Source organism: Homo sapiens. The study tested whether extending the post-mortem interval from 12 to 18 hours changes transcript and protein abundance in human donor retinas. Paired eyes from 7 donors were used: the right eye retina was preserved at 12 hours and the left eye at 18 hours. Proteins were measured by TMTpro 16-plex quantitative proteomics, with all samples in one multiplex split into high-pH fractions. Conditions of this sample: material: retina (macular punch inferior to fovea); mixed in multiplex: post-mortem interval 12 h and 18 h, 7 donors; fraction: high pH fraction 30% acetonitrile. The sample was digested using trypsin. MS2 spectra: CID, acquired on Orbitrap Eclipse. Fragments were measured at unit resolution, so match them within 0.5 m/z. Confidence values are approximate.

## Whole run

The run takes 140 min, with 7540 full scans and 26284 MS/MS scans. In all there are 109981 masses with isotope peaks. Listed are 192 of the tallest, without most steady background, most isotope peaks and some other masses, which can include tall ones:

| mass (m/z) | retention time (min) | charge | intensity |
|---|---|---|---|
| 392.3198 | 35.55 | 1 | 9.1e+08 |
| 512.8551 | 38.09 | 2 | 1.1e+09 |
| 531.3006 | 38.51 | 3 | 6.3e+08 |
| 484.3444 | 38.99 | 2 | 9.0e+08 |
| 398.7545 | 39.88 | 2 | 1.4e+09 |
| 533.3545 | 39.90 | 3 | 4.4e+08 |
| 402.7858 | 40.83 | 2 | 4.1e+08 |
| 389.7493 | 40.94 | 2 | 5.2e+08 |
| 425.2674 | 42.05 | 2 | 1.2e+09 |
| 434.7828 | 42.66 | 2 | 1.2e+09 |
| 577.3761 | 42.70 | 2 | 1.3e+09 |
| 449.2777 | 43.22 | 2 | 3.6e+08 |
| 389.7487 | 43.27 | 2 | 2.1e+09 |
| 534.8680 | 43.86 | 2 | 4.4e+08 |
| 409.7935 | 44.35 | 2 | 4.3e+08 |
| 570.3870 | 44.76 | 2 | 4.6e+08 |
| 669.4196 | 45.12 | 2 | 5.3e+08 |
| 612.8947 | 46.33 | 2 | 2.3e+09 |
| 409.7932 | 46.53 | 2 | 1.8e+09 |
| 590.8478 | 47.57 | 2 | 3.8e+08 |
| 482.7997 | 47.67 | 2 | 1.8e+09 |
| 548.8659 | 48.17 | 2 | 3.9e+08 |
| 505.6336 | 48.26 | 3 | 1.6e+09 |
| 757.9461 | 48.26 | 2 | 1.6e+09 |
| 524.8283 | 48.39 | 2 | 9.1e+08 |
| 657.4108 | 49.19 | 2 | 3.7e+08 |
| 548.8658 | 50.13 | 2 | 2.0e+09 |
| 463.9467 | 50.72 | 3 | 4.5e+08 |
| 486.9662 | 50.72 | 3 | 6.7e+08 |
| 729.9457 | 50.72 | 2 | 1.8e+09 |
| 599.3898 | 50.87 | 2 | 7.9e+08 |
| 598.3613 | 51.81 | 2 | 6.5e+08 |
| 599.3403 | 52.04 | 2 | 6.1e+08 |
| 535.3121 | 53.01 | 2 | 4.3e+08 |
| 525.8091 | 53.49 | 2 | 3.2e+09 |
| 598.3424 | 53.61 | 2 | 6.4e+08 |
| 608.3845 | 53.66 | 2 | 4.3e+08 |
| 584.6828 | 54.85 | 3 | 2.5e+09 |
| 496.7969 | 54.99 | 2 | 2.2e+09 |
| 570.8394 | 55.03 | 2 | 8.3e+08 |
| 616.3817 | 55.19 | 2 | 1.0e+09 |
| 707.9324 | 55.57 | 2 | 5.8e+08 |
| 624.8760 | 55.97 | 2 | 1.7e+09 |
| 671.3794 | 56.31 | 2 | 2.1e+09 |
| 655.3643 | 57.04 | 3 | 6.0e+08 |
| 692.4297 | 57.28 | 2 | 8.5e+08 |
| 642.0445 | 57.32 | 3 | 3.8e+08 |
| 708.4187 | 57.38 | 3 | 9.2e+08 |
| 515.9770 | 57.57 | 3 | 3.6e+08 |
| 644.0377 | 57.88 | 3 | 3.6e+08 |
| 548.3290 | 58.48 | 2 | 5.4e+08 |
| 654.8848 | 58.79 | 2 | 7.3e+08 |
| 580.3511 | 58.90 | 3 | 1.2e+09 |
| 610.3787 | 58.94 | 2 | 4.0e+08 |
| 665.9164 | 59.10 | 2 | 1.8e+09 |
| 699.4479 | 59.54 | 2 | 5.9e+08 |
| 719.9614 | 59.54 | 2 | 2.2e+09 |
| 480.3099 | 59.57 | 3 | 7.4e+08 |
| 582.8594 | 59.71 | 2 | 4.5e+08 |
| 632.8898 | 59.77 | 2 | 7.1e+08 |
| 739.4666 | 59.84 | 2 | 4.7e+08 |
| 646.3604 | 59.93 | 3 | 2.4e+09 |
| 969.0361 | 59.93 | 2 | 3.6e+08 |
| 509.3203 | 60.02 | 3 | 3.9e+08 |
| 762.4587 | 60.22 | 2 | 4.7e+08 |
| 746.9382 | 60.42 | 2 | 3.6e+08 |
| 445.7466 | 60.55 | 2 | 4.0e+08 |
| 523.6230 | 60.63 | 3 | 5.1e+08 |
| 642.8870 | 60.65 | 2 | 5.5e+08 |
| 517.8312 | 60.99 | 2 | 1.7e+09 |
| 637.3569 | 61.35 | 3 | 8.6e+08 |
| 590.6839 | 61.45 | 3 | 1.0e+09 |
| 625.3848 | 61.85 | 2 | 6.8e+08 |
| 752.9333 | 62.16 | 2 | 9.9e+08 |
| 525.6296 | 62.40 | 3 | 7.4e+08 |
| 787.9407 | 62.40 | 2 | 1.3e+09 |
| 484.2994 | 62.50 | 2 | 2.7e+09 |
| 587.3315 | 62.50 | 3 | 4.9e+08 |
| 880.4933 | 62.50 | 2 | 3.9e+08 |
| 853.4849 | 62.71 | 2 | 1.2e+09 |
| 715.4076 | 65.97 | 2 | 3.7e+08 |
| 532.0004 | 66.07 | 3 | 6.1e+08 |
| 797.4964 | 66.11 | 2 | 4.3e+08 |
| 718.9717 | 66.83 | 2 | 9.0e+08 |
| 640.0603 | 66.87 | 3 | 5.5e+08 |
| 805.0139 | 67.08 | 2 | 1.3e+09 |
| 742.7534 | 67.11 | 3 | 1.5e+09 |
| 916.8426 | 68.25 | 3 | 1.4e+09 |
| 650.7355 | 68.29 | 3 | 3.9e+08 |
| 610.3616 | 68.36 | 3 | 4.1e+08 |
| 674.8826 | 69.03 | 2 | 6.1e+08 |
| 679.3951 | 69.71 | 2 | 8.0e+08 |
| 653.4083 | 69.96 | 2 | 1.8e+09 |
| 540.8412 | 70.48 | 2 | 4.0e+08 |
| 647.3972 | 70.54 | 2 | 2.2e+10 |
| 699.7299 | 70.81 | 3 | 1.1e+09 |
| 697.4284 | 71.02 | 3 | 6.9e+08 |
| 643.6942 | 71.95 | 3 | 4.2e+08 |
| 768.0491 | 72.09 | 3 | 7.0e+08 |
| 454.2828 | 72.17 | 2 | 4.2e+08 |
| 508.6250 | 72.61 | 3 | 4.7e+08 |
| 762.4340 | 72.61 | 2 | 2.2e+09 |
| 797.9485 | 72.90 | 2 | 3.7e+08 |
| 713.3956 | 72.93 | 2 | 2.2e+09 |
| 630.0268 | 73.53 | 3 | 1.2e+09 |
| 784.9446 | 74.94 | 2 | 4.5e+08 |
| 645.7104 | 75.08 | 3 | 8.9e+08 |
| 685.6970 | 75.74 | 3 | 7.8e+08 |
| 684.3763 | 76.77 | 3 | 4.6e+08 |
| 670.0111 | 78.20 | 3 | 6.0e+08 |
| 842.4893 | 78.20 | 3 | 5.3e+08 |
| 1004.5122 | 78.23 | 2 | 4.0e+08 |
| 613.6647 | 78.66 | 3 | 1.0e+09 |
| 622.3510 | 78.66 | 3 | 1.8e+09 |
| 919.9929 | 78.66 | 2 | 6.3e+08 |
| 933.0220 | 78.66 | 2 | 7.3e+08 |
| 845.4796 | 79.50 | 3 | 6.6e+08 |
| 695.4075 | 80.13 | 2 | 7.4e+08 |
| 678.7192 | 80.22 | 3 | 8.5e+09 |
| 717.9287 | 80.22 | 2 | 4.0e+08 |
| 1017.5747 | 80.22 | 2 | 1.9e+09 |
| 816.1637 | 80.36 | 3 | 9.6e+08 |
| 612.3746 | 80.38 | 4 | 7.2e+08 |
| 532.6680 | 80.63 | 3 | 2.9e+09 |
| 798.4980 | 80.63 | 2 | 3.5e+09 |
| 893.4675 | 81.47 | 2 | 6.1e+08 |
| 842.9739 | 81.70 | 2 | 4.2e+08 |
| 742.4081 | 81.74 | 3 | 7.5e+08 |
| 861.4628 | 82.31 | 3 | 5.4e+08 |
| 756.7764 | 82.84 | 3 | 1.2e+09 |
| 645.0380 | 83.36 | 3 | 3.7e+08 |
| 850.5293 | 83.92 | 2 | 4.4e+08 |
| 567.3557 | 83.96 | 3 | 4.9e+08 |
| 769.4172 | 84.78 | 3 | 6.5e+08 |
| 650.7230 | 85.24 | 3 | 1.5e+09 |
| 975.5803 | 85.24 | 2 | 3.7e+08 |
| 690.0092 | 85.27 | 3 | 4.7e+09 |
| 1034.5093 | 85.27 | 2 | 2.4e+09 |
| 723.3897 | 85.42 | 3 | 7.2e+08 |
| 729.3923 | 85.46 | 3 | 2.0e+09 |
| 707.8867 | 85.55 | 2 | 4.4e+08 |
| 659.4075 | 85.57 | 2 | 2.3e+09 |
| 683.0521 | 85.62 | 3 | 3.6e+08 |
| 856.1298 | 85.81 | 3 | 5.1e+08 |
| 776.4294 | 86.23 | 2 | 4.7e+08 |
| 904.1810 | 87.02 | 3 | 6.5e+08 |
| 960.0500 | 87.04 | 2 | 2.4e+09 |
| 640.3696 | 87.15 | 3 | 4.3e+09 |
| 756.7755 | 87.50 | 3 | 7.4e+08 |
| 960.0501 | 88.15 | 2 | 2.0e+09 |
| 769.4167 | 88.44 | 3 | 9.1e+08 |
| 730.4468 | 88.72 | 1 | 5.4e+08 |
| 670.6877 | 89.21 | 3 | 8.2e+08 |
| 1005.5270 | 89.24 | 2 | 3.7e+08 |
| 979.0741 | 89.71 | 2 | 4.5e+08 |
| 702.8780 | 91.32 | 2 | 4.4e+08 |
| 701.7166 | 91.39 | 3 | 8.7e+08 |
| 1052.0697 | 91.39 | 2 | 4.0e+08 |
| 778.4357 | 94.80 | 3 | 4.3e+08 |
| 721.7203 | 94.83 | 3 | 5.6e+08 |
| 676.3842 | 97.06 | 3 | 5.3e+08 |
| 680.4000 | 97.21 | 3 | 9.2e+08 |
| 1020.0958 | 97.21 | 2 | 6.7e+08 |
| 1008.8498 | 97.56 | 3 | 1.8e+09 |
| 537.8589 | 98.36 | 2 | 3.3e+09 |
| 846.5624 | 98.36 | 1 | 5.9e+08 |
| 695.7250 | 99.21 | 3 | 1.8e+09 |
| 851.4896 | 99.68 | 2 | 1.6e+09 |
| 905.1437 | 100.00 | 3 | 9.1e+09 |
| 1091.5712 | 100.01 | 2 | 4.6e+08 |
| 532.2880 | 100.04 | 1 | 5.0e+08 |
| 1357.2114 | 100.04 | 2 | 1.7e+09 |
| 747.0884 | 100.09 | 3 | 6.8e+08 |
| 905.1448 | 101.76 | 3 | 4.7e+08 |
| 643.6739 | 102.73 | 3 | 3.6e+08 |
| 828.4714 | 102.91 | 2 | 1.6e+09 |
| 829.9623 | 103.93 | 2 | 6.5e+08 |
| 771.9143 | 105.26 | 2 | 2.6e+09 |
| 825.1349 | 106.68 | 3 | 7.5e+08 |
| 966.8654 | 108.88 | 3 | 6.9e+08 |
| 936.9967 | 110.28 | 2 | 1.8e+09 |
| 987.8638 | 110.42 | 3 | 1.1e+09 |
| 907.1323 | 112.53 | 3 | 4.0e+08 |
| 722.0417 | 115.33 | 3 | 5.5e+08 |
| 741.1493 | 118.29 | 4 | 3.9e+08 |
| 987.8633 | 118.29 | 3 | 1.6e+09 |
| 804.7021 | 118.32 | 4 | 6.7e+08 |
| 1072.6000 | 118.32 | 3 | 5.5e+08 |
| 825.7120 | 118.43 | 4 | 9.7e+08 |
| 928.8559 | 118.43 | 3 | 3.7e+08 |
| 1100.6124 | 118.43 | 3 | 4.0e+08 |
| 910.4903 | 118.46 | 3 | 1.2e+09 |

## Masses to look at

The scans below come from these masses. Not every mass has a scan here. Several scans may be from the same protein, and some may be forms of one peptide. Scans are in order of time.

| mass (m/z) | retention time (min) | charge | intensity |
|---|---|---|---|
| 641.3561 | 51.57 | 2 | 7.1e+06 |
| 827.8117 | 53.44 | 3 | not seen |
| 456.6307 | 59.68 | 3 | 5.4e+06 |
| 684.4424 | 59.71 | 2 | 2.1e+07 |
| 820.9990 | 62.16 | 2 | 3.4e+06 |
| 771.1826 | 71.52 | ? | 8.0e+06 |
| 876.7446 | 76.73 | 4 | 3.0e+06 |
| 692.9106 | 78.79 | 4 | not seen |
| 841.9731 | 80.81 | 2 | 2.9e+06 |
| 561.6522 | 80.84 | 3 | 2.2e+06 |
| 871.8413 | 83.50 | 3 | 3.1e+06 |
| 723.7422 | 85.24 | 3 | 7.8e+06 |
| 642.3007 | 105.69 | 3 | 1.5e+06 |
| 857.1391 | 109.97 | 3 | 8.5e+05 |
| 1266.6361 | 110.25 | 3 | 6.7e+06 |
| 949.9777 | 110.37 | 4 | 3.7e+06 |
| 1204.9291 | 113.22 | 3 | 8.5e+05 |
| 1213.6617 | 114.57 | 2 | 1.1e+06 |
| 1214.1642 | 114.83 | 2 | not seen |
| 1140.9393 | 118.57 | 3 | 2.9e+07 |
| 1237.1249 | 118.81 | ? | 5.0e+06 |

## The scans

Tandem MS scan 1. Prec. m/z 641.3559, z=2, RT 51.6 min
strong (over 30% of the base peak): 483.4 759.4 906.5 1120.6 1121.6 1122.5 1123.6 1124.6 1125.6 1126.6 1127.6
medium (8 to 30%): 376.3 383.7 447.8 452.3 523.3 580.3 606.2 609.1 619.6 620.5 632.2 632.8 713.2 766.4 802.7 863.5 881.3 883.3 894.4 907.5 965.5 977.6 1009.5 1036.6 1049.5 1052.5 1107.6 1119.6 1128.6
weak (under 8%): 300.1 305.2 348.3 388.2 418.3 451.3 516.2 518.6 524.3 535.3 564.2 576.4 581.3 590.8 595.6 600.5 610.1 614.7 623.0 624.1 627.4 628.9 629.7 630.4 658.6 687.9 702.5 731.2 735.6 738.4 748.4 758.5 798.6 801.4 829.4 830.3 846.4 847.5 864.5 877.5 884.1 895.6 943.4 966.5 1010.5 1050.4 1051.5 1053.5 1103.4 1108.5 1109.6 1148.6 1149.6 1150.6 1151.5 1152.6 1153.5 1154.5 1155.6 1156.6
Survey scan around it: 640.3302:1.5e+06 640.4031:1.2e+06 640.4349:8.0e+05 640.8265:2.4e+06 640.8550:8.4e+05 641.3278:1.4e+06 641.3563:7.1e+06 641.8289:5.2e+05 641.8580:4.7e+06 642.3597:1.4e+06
Suggested sequence: [+304.2071]-AFGWQAAAR (probable)
Labelled peaks:
348.3  a(1)
376.3  b(1)
388.2  y(4)
516.2  y(5)
523.3  b(2)
524.3  b(2) M+1
580.3  b(3)
632.2  precursor-H2O++
702.5  y(6)
738.4  a(4)
748.4  b(4)-H2O
759.4  y(7)
766.4  b(4)
877.5  b(5)-NH3
894.4  b(5)
895.6  b(5) M+1
906.5  y(8)
907.5  y(8) M+1
965.5  b(6)
966.5  b(6) M+1
1036.6  b(7)
1107.6  b(8)
1108.5  b(8) M+1

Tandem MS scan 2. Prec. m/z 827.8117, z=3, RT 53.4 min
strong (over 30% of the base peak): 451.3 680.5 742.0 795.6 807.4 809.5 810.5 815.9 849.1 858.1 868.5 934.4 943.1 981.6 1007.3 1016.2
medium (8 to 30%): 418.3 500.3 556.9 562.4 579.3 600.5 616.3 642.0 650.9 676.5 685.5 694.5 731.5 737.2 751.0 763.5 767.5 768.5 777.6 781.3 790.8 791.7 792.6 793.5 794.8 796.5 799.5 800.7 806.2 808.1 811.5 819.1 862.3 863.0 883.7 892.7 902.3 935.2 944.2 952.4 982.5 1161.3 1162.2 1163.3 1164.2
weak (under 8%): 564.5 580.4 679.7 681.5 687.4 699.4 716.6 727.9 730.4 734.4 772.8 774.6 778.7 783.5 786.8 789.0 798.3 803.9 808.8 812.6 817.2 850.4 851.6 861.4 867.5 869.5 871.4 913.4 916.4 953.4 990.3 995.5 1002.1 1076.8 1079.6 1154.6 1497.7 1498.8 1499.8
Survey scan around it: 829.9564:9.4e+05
Suggested sequence: [+304.2071]-TISQHQISTSIITSTQK[+304.2071] (confident)
Labelled peaks:
451.3  y(1)
500.3  b(6)++
556.9  b(7)++
562.4  y(2)-NH3
579.3  y(2)
580.4  y(2) M+1
600.5  b(8)++
642.0  y(9)++ or b(9)-H2O++
650.9  b(9)++
676.5  y(10)-H2O++
680.5  y(3)
681.5  y(3) M+1
685.5  y(10)++ or b(10)-H2O++
694.5  b(10)++
734.4  b(4)
742.0  y(11)++
751.0  b(11)++
767.5  y(4)
768.5  y(4) M+1
806.2  y(12)++
807.4  b(12)++
849.1  b(13)-H2O++
858.1  b(13)++
868.5  y(5)
869.5  y(5) M+1
871.4  b(5)
892.7  b(14)-H2O++
943.1  b(15)-H2O++
952.4  b(15)++
981.6  y(6)
1007.3  b(16)-H2O++
1016.2  b(16)++

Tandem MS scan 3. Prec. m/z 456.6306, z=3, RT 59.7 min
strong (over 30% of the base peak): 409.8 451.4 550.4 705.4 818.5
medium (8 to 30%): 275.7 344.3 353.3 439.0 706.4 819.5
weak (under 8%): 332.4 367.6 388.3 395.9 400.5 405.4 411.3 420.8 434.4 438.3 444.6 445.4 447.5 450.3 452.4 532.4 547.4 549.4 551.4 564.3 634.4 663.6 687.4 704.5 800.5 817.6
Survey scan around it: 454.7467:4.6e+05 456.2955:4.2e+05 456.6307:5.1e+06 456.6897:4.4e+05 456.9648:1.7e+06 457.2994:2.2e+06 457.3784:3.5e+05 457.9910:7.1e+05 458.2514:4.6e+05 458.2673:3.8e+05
Suggested sequence: [+304.2071]-ELSALVK[+304.2071] (confident)
Labelled peaks:
275.7  y(2)++
332.4  y(3)++
344.3  b(4)-H2O++
353.3  b(4)++
409.8  b(5)++
450.3  b(6)-H2O++
451.4  y(1)
452.4  y(1) M+1
532.4  y(2)-H2O
550.4  y(2)
551.4  y(2) M+1
705.4  b(4)
706.4  b(4) M+1
818.5  b(5)
819.5  b(5) M+1

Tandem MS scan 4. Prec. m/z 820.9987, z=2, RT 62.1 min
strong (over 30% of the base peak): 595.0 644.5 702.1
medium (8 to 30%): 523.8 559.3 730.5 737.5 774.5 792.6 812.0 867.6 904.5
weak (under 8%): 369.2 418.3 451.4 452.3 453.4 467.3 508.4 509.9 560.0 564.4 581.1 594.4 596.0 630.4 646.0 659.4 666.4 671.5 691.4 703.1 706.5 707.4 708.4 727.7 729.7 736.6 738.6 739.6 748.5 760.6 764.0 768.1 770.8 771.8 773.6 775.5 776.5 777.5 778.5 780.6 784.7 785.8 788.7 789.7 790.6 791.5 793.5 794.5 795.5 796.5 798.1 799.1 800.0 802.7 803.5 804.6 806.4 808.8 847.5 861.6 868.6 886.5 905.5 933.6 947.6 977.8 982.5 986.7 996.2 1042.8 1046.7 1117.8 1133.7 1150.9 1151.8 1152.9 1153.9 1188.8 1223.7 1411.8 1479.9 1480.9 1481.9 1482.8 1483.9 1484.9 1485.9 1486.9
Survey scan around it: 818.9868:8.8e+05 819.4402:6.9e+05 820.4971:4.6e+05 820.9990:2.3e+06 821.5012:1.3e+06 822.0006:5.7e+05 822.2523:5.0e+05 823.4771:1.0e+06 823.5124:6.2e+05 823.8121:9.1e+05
Suggested sequence: [+304.2071]-ILQDPVYGK[+304.2071] (probable)
Labelled peaks:
418.3  b(1)
451.4  y(1)
508.4  y(2)
659.4  b(3)
671.5  y(3)
774.5  b(4)
775.5  b(4) M+1
812.0  precursor-H2O++
867.6  y(5)
868.6  y(5) M+1
982.5  y(6)
1133.7  b(7)
1223.7  y(8)

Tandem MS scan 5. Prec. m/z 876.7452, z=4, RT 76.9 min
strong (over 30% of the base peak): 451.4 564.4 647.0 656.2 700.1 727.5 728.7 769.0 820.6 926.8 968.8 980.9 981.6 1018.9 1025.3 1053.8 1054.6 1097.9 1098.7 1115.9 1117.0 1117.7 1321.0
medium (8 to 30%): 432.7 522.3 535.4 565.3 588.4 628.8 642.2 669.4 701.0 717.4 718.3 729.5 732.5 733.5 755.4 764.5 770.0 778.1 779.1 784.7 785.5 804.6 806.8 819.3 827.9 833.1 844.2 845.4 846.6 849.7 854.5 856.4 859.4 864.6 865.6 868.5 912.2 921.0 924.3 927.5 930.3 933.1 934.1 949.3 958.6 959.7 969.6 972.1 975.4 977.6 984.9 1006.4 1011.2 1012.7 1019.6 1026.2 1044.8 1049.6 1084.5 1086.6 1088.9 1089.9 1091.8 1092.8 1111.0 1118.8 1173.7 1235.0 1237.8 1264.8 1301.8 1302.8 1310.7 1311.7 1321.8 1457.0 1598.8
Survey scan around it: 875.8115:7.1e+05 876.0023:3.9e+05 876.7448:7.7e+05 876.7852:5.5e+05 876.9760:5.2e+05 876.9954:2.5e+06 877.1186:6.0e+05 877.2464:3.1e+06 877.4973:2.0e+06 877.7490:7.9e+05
Suggested sequence: [+304.2071]-LAVEQLQSHPEAQEALGPPLNIHYLK[+304.2071] (confident)
Labelled peaks:
451.4  y(1)
564.4  y(2)
565.3  y(2) M+1
588.4  b(3)
656.2  b(9)++
700.1  y(16)+++ or y(9)++
717.4  b(4)
727.5  y(3)
728.7  y(10)++
769.0  b(11)++
804.6  b(12)++
820.6  y(12)++
845.4  b(5)
864.6  y(4)
865.6  y(4) M+1
868.5  b(13)++
926.8  b(23)+++
933.1  b(14)++
949.3  y(14)++
958.6  b(6)
959.7  b(15)-H2O++ or y(5)-H2O
968.8  b(15)++
977.6  y(5)
980.9  b(24)+++
984.9  y(15)++
1018.9  b(25)+++
1025.3  b(16)++
1053.8  b(17)++
1086.6  b(7)
1091.8  y(6)
1097.9  y(17)++
1173.7  b(8)
1301.8  y(8)
1302.8  y(8) M+1
1310.7  b(9)
1321.0  b(22)++

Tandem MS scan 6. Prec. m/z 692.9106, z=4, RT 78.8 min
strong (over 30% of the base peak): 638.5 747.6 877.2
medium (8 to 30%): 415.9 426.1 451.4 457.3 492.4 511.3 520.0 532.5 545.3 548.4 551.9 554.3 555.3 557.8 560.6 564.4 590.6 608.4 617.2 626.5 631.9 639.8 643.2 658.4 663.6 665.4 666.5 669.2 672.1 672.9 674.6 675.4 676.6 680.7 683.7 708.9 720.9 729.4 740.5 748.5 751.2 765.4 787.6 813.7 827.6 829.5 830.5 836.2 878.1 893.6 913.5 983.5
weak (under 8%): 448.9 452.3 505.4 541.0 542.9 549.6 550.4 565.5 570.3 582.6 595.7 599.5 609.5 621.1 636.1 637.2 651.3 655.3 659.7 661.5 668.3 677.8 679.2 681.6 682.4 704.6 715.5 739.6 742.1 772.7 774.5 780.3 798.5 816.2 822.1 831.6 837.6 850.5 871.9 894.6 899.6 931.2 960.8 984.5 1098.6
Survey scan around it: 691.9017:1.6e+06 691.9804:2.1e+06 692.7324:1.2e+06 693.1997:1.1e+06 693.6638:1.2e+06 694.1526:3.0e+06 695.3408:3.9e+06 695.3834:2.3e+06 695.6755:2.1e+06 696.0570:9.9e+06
Suggested sequence: [+304.2071]-ISPIQK[+304.2071]PQGLDPVEILQER (confident)
Labelled peaks:
505.4  b(2)
545.3  y(4)
638.5  b(6)++
658.4  y(5)
715.5  b(4)
747.6  y(13)++
751.2  b(8)++
836.2  b(10)++
893.6  b(11)++
983.5  y(8)
984.5  y(8) M+1
1098.6  y(9)

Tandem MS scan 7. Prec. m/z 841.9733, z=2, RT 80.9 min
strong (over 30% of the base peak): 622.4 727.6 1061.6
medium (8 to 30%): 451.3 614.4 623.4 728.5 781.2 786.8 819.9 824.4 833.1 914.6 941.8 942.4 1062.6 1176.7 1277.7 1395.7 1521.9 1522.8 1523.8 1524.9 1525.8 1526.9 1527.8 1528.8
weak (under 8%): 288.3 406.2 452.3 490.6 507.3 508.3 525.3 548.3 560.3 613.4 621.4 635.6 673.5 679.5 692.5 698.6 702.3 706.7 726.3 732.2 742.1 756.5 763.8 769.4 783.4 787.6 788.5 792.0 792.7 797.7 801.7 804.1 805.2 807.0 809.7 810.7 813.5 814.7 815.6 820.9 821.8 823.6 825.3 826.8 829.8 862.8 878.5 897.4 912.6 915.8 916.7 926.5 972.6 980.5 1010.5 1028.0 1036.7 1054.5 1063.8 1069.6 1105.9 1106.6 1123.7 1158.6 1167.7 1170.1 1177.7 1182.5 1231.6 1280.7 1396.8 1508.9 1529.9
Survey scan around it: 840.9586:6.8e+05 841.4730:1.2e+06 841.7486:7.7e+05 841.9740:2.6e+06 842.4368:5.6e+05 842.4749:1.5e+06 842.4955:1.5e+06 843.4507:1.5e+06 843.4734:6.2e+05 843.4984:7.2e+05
Suggested sequence: [+304.2071]-TTN[+0.9840]FAGILSQGLR (confident)
Labelled peaks:
288.3  y(2)
406.2  b(1)
507.3  b(2)
560.3  y(5)
622.4  b(3)
623.4  b(3) M+1
673.5  y(6)
769.4  b(4)
833.1  precursor-H2O++
897.4  b(6)
914.6  y(9)
1010.5  b(7)
1061.6  y(10)
1062.6  y(10) M+1
1106.6  b(8)-NH3
1123.7  b(8)
1158.6  y(11)-H2O
1176.7  y(11)
1177.7  y(11) M+1
1277.7  y(12)
1395.7  b(11)
1396.8  b(11) M+1
1508.9  b(12)

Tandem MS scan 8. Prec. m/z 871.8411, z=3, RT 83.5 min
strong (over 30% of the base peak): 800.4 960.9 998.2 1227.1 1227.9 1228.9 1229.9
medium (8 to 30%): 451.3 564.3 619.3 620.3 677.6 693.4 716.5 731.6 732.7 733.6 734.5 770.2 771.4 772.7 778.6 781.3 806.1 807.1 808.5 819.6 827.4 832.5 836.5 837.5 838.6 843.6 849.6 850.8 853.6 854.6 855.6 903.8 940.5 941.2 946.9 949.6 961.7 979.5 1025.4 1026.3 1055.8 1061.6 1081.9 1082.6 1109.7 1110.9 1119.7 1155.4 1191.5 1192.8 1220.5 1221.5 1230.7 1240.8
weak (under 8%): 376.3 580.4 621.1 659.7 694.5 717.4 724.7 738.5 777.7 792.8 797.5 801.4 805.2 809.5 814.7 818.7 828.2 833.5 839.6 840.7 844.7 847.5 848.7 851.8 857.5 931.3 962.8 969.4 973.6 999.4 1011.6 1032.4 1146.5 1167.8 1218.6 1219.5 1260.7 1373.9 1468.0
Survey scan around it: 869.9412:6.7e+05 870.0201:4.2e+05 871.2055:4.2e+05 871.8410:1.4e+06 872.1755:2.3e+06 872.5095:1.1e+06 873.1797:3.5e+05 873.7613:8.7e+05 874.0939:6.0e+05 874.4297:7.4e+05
Suggested sequence: [+304.2071]-AQN[+0.9840]DLIWNIK[+304.2071]DELK[+304.2071] (probable)
Labelled peaks:
376.3  b(1)
451.3  y(1)
564.3  y(2)
619.3  b(3)
620.3  b(3) M+1
677.6  y(6)++
693.4  y(3)
694.5  y(3) M+1
716.5  b(4)-H2O
734.5  y(7)++ or b(4)
808.5  y(4)
809.5  y(4) M+1
827.4  y(8)++
847.5  b(5)
903.8  b(10)++
940.5  y(10)++
960.9  b(11)++
998.2  y(11)++
1055.8  y(12)++
1119.7  y(13)++
1146.5  b(7)
1240.8  y(5)
1260.7  b(8)
1373.9  b(9)
1468.0  y(7)

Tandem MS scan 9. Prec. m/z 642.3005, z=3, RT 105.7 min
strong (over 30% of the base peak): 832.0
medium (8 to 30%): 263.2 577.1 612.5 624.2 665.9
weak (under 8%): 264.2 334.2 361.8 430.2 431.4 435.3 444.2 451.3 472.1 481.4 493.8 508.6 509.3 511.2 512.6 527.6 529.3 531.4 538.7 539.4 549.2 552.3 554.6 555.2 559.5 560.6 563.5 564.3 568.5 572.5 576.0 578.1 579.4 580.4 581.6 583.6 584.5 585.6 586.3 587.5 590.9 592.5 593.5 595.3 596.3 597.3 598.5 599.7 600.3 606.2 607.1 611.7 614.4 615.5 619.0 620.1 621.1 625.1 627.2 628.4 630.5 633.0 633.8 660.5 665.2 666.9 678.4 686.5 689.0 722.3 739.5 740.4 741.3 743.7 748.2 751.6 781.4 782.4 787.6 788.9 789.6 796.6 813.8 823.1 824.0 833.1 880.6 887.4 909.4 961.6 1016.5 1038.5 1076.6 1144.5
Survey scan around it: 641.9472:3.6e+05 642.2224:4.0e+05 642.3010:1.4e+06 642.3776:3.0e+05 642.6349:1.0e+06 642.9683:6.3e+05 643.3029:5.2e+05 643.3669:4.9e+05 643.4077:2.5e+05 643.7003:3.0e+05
Suggested sequence: [+304.2071]-SC[+57.0215]STFEQWFNAPF (probable)
Labelled peaks:
263.2  y(2)
430.2  y(4)-H2O
577.1  y(5)-H2O
578.1  y(5)-H2O M+1
595.3  y(5)
596.3  y(5) M+1
665.9  b(8)++
739.5  b(9)++
781.4  y(6)
782.4  y(6) M+1
796.6  b(10)++
832.0  b(11)++
887.4  b(5)
909.4  y(7)
1144.5  b(7)

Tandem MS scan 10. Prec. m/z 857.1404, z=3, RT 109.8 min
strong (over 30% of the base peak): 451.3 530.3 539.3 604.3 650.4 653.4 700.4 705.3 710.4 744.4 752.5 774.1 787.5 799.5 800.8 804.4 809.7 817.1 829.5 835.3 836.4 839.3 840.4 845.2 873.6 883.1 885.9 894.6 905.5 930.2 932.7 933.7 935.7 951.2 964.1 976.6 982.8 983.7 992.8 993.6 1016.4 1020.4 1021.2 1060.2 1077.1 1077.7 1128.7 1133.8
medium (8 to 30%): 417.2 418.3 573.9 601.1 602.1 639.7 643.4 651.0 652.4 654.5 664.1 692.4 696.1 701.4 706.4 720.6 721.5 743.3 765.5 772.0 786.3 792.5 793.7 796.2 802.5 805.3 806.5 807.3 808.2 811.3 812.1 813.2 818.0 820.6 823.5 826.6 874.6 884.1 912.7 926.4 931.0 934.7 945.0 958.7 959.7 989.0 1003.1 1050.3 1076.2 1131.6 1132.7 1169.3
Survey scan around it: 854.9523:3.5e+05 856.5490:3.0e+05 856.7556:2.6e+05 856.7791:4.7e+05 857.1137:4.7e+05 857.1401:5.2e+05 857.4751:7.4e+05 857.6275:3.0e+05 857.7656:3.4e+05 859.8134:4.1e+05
Suggested sequence: [+304.2071]-ESALSLASTGGYTDIVGLLLER (confident)
Labelled peaks:
417.2  y(3)
530.3  y(4)
643.4  y(5)
700.4  y(6)
701.4  y(6) M+1
705.3  b(4)
706.4  b(4) M+1
721.5  b(12)++
772.0  b(13)++
792.5  b(5)
799.5  y(7)
829.5  b(14)++
885.9  b(15)++
905.5  b(6)
912.7  y(8)
935.7  b(16)++
964.1  b(17)++
976.6  b(7)
1020.4  b(18)++
1077.1  b(19)++
1128.7  y(10)
1133.8  b(20)++

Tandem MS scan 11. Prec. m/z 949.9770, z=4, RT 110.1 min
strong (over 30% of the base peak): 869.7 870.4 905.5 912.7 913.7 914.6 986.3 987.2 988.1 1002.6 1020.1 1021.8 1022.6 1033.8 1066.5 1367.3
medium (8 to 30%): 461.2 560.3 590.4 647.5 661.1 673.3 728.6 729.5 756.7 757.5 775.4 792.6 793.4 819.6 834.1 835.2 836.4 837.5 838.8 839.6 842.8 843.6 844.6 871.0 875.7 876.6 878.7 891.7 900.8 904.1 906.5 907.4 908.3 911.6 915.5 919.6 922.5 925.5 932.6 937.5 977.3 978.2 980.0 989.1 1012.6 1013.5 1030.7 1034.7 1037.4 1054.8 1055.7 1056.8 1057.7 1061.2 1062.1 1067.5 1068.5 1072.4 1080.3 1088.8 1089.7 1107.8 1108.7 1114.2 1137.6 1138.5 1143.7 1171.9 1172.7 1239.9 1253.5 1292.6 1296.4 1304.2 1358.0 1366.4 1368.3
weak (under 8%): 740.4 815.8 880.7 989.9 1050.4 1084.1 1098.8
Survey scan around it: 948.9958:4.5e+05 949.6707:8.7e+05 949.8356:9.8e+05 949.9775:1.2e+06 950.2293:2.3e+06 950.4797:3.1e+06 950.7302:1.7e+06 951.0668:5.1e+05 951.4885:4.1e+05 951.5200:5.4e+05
Suggested sequence: [+304.2071]-ATIANMC[+57.0215]PEYGATAAFFPVDEVSITYLVQTGR (confident)
Labelled peaks:
461.2  y(4)
560.3  y(5)
590.4  b(3)
673.3  y(6)
775.4  b(5)
836.4  y(7)
912.7  y(16)++
937.5  y(8)
986.3  y(17)++
987.2  b(16)++
1021.8  y(18)++
1050.4  y(9)
1061.2  b(17)++
1066.5  b(7)
1067.5  b(7) M+1
1098.8  y(20)-H2O++
1107.8  y(20)++
1137.6  y(10)
1171.9  y(22)++
1292.6  b(9)
1366.4  y(25)++

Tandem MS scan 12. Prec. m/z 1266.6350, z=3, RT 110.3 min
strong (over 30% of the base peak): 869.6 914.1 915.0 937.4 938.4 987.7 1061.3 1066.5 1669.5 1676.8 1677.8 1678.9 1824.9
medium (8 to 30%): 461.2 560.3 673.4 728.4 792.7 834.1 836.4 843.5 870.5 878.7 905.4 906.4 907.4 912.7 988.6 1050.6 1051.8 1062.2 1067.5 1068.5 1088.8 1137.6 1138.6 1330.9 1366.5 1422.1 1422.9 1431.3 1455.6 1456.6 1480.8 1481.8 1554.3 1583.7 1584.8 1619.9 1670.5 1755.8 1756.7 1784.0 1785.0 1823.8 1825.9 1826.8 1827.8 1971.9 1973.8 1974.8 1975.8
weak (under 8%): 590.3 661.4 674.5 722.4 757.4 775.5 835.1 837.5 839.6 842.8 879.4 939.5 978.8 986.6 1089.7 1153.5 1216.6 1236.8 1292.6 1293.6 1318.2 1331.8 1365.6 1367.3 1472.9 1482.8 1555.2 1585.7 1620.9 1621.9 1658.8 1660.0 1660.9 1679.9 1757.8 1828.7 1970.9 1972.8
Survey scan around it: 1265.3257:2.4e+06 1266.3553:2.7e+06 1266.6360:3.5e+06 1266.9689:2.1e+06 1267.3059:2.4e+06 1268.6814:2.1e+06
Suggested sequence: none found

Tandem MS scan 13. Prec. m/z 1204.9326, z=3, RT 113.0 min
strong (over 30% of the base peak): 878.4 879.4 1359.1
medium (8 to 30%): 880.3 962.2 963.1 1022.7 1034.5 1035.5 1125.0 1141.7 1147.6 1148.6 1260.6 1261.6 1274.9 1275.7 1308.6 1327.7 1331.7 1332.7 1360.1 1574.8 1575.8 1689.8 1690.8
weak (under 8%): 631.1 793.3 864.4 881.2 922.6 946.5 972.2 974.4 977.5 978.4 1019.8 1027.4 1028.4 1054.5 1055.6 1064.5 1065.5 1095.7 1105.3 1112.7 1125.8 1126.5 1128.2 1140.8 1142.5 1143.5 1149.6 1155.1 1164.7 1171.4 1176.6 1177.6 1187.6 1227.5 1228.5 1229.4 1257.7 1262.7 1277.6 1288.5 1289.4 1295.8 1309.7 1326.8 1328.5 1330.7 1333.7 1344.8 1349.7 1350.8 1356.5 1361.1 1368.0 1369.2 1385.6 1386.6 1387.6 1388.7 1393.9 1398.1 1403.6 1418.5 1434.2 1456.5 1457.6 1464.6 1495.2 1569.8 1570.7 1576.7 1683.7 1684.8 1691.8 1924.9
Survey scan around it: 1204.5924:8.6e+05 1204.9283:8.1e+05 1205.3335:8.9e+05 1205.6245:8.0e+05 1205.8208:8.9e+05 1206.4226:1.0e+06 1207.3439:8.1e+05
Suggested sequence: [+304.2071]-EDLMAGIIIAGWDPQEGGQVYSVPMGGMMVR picked at isotope +1 (probable)
Labelled peaks:
793.3  b(4)
864.4  b(5)
878.4  y(8)
879.4  y(8) M+1
962.2  y(18)++
977.5  y(9)
978.4  y(9) M+1
1022.7  b(16)++
1034.5  b(7)
1035.5  b(7) M+1
1064.5  y(10)
1143.5  b(19)++
1147.6  b(8)
1176.6  y(22)++
1227.5  y(11)
1228.5  y(11) M+1
1260.6  b(9)
1261.6  b(9) M+1
1274.9  b(21)++
1308.6  y(12)-H2O
1309.7  y(12)-H2O M+1
1331.7  b(10)
1332.7  b(10) M+1
1359.1  b(23)-H2O++
1388.7  b(11)
1574.8  b(12)
1575.8  b(12) M+1
1689.8  b(13)

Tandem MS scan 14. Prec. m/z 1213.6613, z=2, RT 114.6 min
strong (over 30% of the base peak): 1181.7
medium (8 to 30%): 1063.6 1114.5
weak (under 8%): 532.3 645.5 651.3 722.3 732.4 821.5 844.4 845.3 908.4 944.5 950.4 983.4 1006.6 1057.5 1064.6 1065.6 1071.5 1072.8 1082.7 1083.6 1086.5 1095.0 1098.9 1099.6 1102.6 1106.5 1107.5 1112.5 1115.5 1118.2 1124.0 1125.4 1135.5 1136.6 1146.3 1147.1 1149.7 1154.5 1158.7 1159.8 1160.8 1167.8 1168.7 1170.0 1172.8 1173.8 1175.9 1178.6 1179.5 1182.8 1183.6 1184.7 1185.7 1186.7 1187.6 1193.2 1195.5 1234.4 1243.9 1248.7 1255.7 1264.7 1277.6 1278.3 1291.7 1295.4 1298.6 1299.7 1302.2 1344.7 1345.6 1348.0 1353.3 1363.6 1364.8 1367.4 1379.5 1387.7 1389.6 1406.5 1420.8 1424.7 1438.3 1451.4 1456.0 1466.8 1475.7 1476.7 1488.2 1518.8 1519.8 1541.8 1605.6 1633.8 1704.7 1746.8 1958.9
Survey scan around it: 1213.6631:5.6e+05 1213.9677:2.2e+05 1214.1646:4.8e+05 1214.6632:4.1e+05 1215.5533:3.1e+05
Suggested sequence: [+304.2071]-VEM[+15.9949]LDNLLDIEVAYSLLR (probable)
Labelled peaks:
532.3  y(9)++
722.3  y(6)
821.5  y(7)
908.4  b(5)
950.4  y(8)
1063.6  y(9)
1064.6  y(9) M+1
1135.5  b(7)
1136.6  b(7) M+1
1178.6  y(10)
1179.5  y(10) M+1
1248.7  b(8)
1291.7  y(11)
1345.6  b(9)-H2O
1363.6  b(9)
1364.8  b(9) M+1
1476.7  b(10)
1518.8  y(13)
1519.8  y(13) M+1
1633.8  y(14)

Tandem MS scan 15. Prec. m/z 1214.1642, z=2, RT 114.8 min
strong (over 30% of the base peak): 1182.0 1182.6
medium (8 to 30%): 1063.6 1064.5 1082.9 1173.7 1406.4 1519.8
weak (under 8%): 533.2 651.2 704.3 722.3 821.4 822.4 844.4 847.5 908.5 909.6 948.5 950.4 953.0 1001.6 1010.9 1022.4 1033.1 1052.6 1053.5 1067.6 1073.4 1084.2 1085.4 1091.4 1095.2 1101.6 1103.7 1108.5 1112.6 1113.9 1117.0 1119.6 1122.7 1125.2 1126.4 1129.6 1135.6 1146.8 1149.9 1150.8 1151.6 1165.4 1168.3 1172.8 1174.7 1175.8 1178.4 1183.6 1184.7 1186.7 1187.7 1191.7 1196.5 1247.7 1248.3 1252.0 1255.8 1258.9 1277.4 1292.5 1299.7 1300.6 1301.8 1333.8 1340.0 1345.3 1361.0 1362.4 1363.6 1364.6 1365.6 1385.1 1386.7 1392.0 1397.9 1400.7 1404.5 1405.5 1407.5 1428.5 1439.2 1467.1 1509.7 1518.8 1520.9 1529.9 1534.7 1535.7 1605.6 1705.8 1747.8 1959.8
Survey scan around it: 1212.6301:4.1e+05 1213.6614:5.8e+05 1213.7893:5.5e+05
Suggested sequence: [+304.2071]-VEM[+15.9949]LDNLLDIEVAYSLLR picked at isotope +1 (probable)
Labelled peaks:
533.2  b(2)
651.2  y(5)
722.3  y(6)
821.4  y(7)
908.5  b(5)
909.6  b(5) M+1
950.4  y(8)
1022.4  b(6)
1063.6  y(9)
1064.5  y(9) M+1
1135.6  b(7)
1363.6  b(9)
1364.6  b(9) M+1
1386.7  y(12)-H2O
1518.8  y(13)

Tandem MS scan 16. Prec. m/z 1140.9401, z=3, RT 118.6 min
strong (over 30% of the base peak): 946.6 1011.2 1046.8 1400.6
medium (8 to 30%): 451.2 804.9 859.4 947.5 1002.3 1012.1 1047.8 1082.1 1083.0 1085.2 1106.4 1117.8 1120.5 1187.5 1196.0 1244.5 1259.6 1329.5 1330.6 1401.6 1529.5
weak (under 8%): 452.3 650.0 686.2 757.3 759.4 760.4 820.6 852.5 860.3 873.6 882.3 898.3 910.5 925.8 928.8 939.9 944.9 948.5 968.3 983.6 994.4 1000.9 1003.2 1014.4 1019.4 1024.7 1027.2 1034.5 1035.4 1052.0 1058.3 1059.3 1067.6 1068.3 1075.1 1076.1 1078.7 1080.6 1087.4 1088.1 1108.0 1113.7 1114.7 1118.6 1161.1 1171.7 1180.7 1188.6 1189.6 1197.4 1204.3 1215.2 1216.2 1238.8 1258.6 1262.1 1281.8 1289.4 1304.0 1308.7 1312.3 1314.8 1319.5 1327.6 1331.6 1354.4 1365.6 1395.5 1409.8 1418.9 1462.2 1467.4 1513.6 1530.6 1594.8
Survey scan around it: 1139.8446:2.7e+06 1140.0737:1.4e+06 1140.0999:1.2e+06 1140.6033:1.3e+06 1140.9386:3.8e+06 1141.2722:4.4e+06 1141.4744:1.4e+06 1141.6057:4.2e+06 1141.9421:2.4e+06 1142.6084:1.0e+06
Suggested sequence: [+42.0106]-SLVAEAFVSQIAAAEPWPENATLYQQLK[+304.2071] (confident)
Labelled peaks:
451.2  y(1)
760.4  b(7)
804.9  y(11)++ or b(16)-H2O++
859.4  b(8)
860.3  b(8) M+1
946.6  y(13)++ or b(18)-H2O++
1002.3  y(14)-H2O++ or y(14)-NH3++
1011.2  y(14)++
1046.8  y(15)++
1082.1  y(16)++
1117.8  y(17)++
1187.5  b(11)
1188.6  b(11) M+1
1258.6  b(12)
1329.5  b(13)
1400.6  b(14)
1401.6  b(14) M+1
1529.5  b(15)
1530.6  b(15) M+1

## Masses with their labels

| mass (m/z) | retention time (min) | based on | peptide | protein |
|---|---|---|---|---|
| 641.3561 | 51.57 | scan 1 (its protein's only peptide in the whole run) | [+304.2071]-AFGWQAAAR | PAQR4 (rests on one peptide) |
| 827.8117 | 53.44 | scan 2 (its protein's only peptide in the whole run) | [+304.2071]-TISQHQISTSIITSTQK[+304.2071] | MT-ND5 (rests on one peptide) |
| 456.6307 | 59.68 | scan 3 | [+304.2071]-ELSALVK[+304.2071] | SUGT1 |
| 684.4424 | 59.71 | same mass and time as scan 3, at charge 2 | [+304.2071]-ELSALVK[+304.2071] | SUGT1 |
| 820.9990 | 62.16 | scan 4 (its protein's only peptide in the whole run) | [+304.2071]-ILQDPVYGK[+304.2071] | VPS8 (rests on one peptide) |
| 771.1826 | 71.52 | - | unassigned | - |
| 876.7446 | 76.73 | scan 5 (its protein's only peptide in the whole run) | [+304.2071]-LAVEQLQSHPEAQEALGPPLNIHYLK[+304.2071] | COA1 (rests on one peptide) |
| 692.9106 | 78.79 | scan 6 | [+304.2071]-ISPIQK[+304.2071]PQGLDPVEILQER | SMARCA2 |
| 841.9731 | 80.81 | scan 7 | [+304.2071]-TTN[+0.9840]FAGILSQGLR | PARP1 |
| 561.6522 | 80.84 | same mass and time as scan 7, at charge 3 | [+304.2071]-TTN[+0.9840]FAGILSQGLR | PARP1 |
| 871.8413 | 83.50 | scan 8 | [+304.2071]-AQN[+0.9840]DLIWNIK[+304.2071]DELK[+304.2071] | PARP1 |
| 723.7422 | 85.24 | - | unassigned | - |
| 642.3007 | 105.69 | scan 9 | [+304.2071]-SC[+57.0215]STFEQWFNAPF | SMARCA2 (or a close relative) |
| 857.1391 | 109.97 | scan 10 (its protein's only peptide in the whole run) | [+304.2071]-ESALSLASTGGYTDIVGLLLER | RFXANK (rests on one peptide) |
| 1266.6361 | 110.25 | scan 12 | unassigned | - |
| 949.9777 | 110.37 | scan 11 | [+304.2071]-ATIANMC[+57.0215]PEYGATAAFFPVDEVSITYLVQTGR | ACO1 |
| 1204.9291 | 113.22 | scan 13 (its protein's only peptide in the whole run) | [+304.2071]-EDLMAGIIIAGWDPQEGGQVYSVPMGGMMVR picked at isotope +1 | PSMB6 (rests on one peptide) |
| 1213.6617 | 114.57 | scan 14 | [+304.2071]-VEM[+15.9949]LDNLLDIEVAYSLLR | PARP1 |
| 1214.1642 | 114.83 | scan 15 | [+304.2071]-VEM[+15.9949]LDNLLDIEVAYSLLR picked at isotope +1 | PARP1 |
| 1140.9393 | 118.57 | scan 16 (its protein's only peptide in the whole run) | [+42.0106]-SLVAEAFVSQIAAAEPWPENATLYQQLK[+304.2071] | MTX2 (rests on one peptide) |
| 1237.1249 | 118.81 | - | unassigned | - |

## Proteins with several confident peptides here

- Scans 6 and 9: 2 peptides of SWI/SNF-related matrix-associated actin-dependent regulator of chromatin subfamily A member 2 (SMARCA2, P51531). These scans cover residues 328-346 and 905-917 of its 1590 residues. 1 of the peptides could also come from a close relative.
- Scans 7, 8, 14 and 15: 3 peptides of Poly [ADP-ribose] polymerase 1 (PARP1, P09874). These scans cover residues 240-253, 762-779 and 866-878 of its 1014 residues.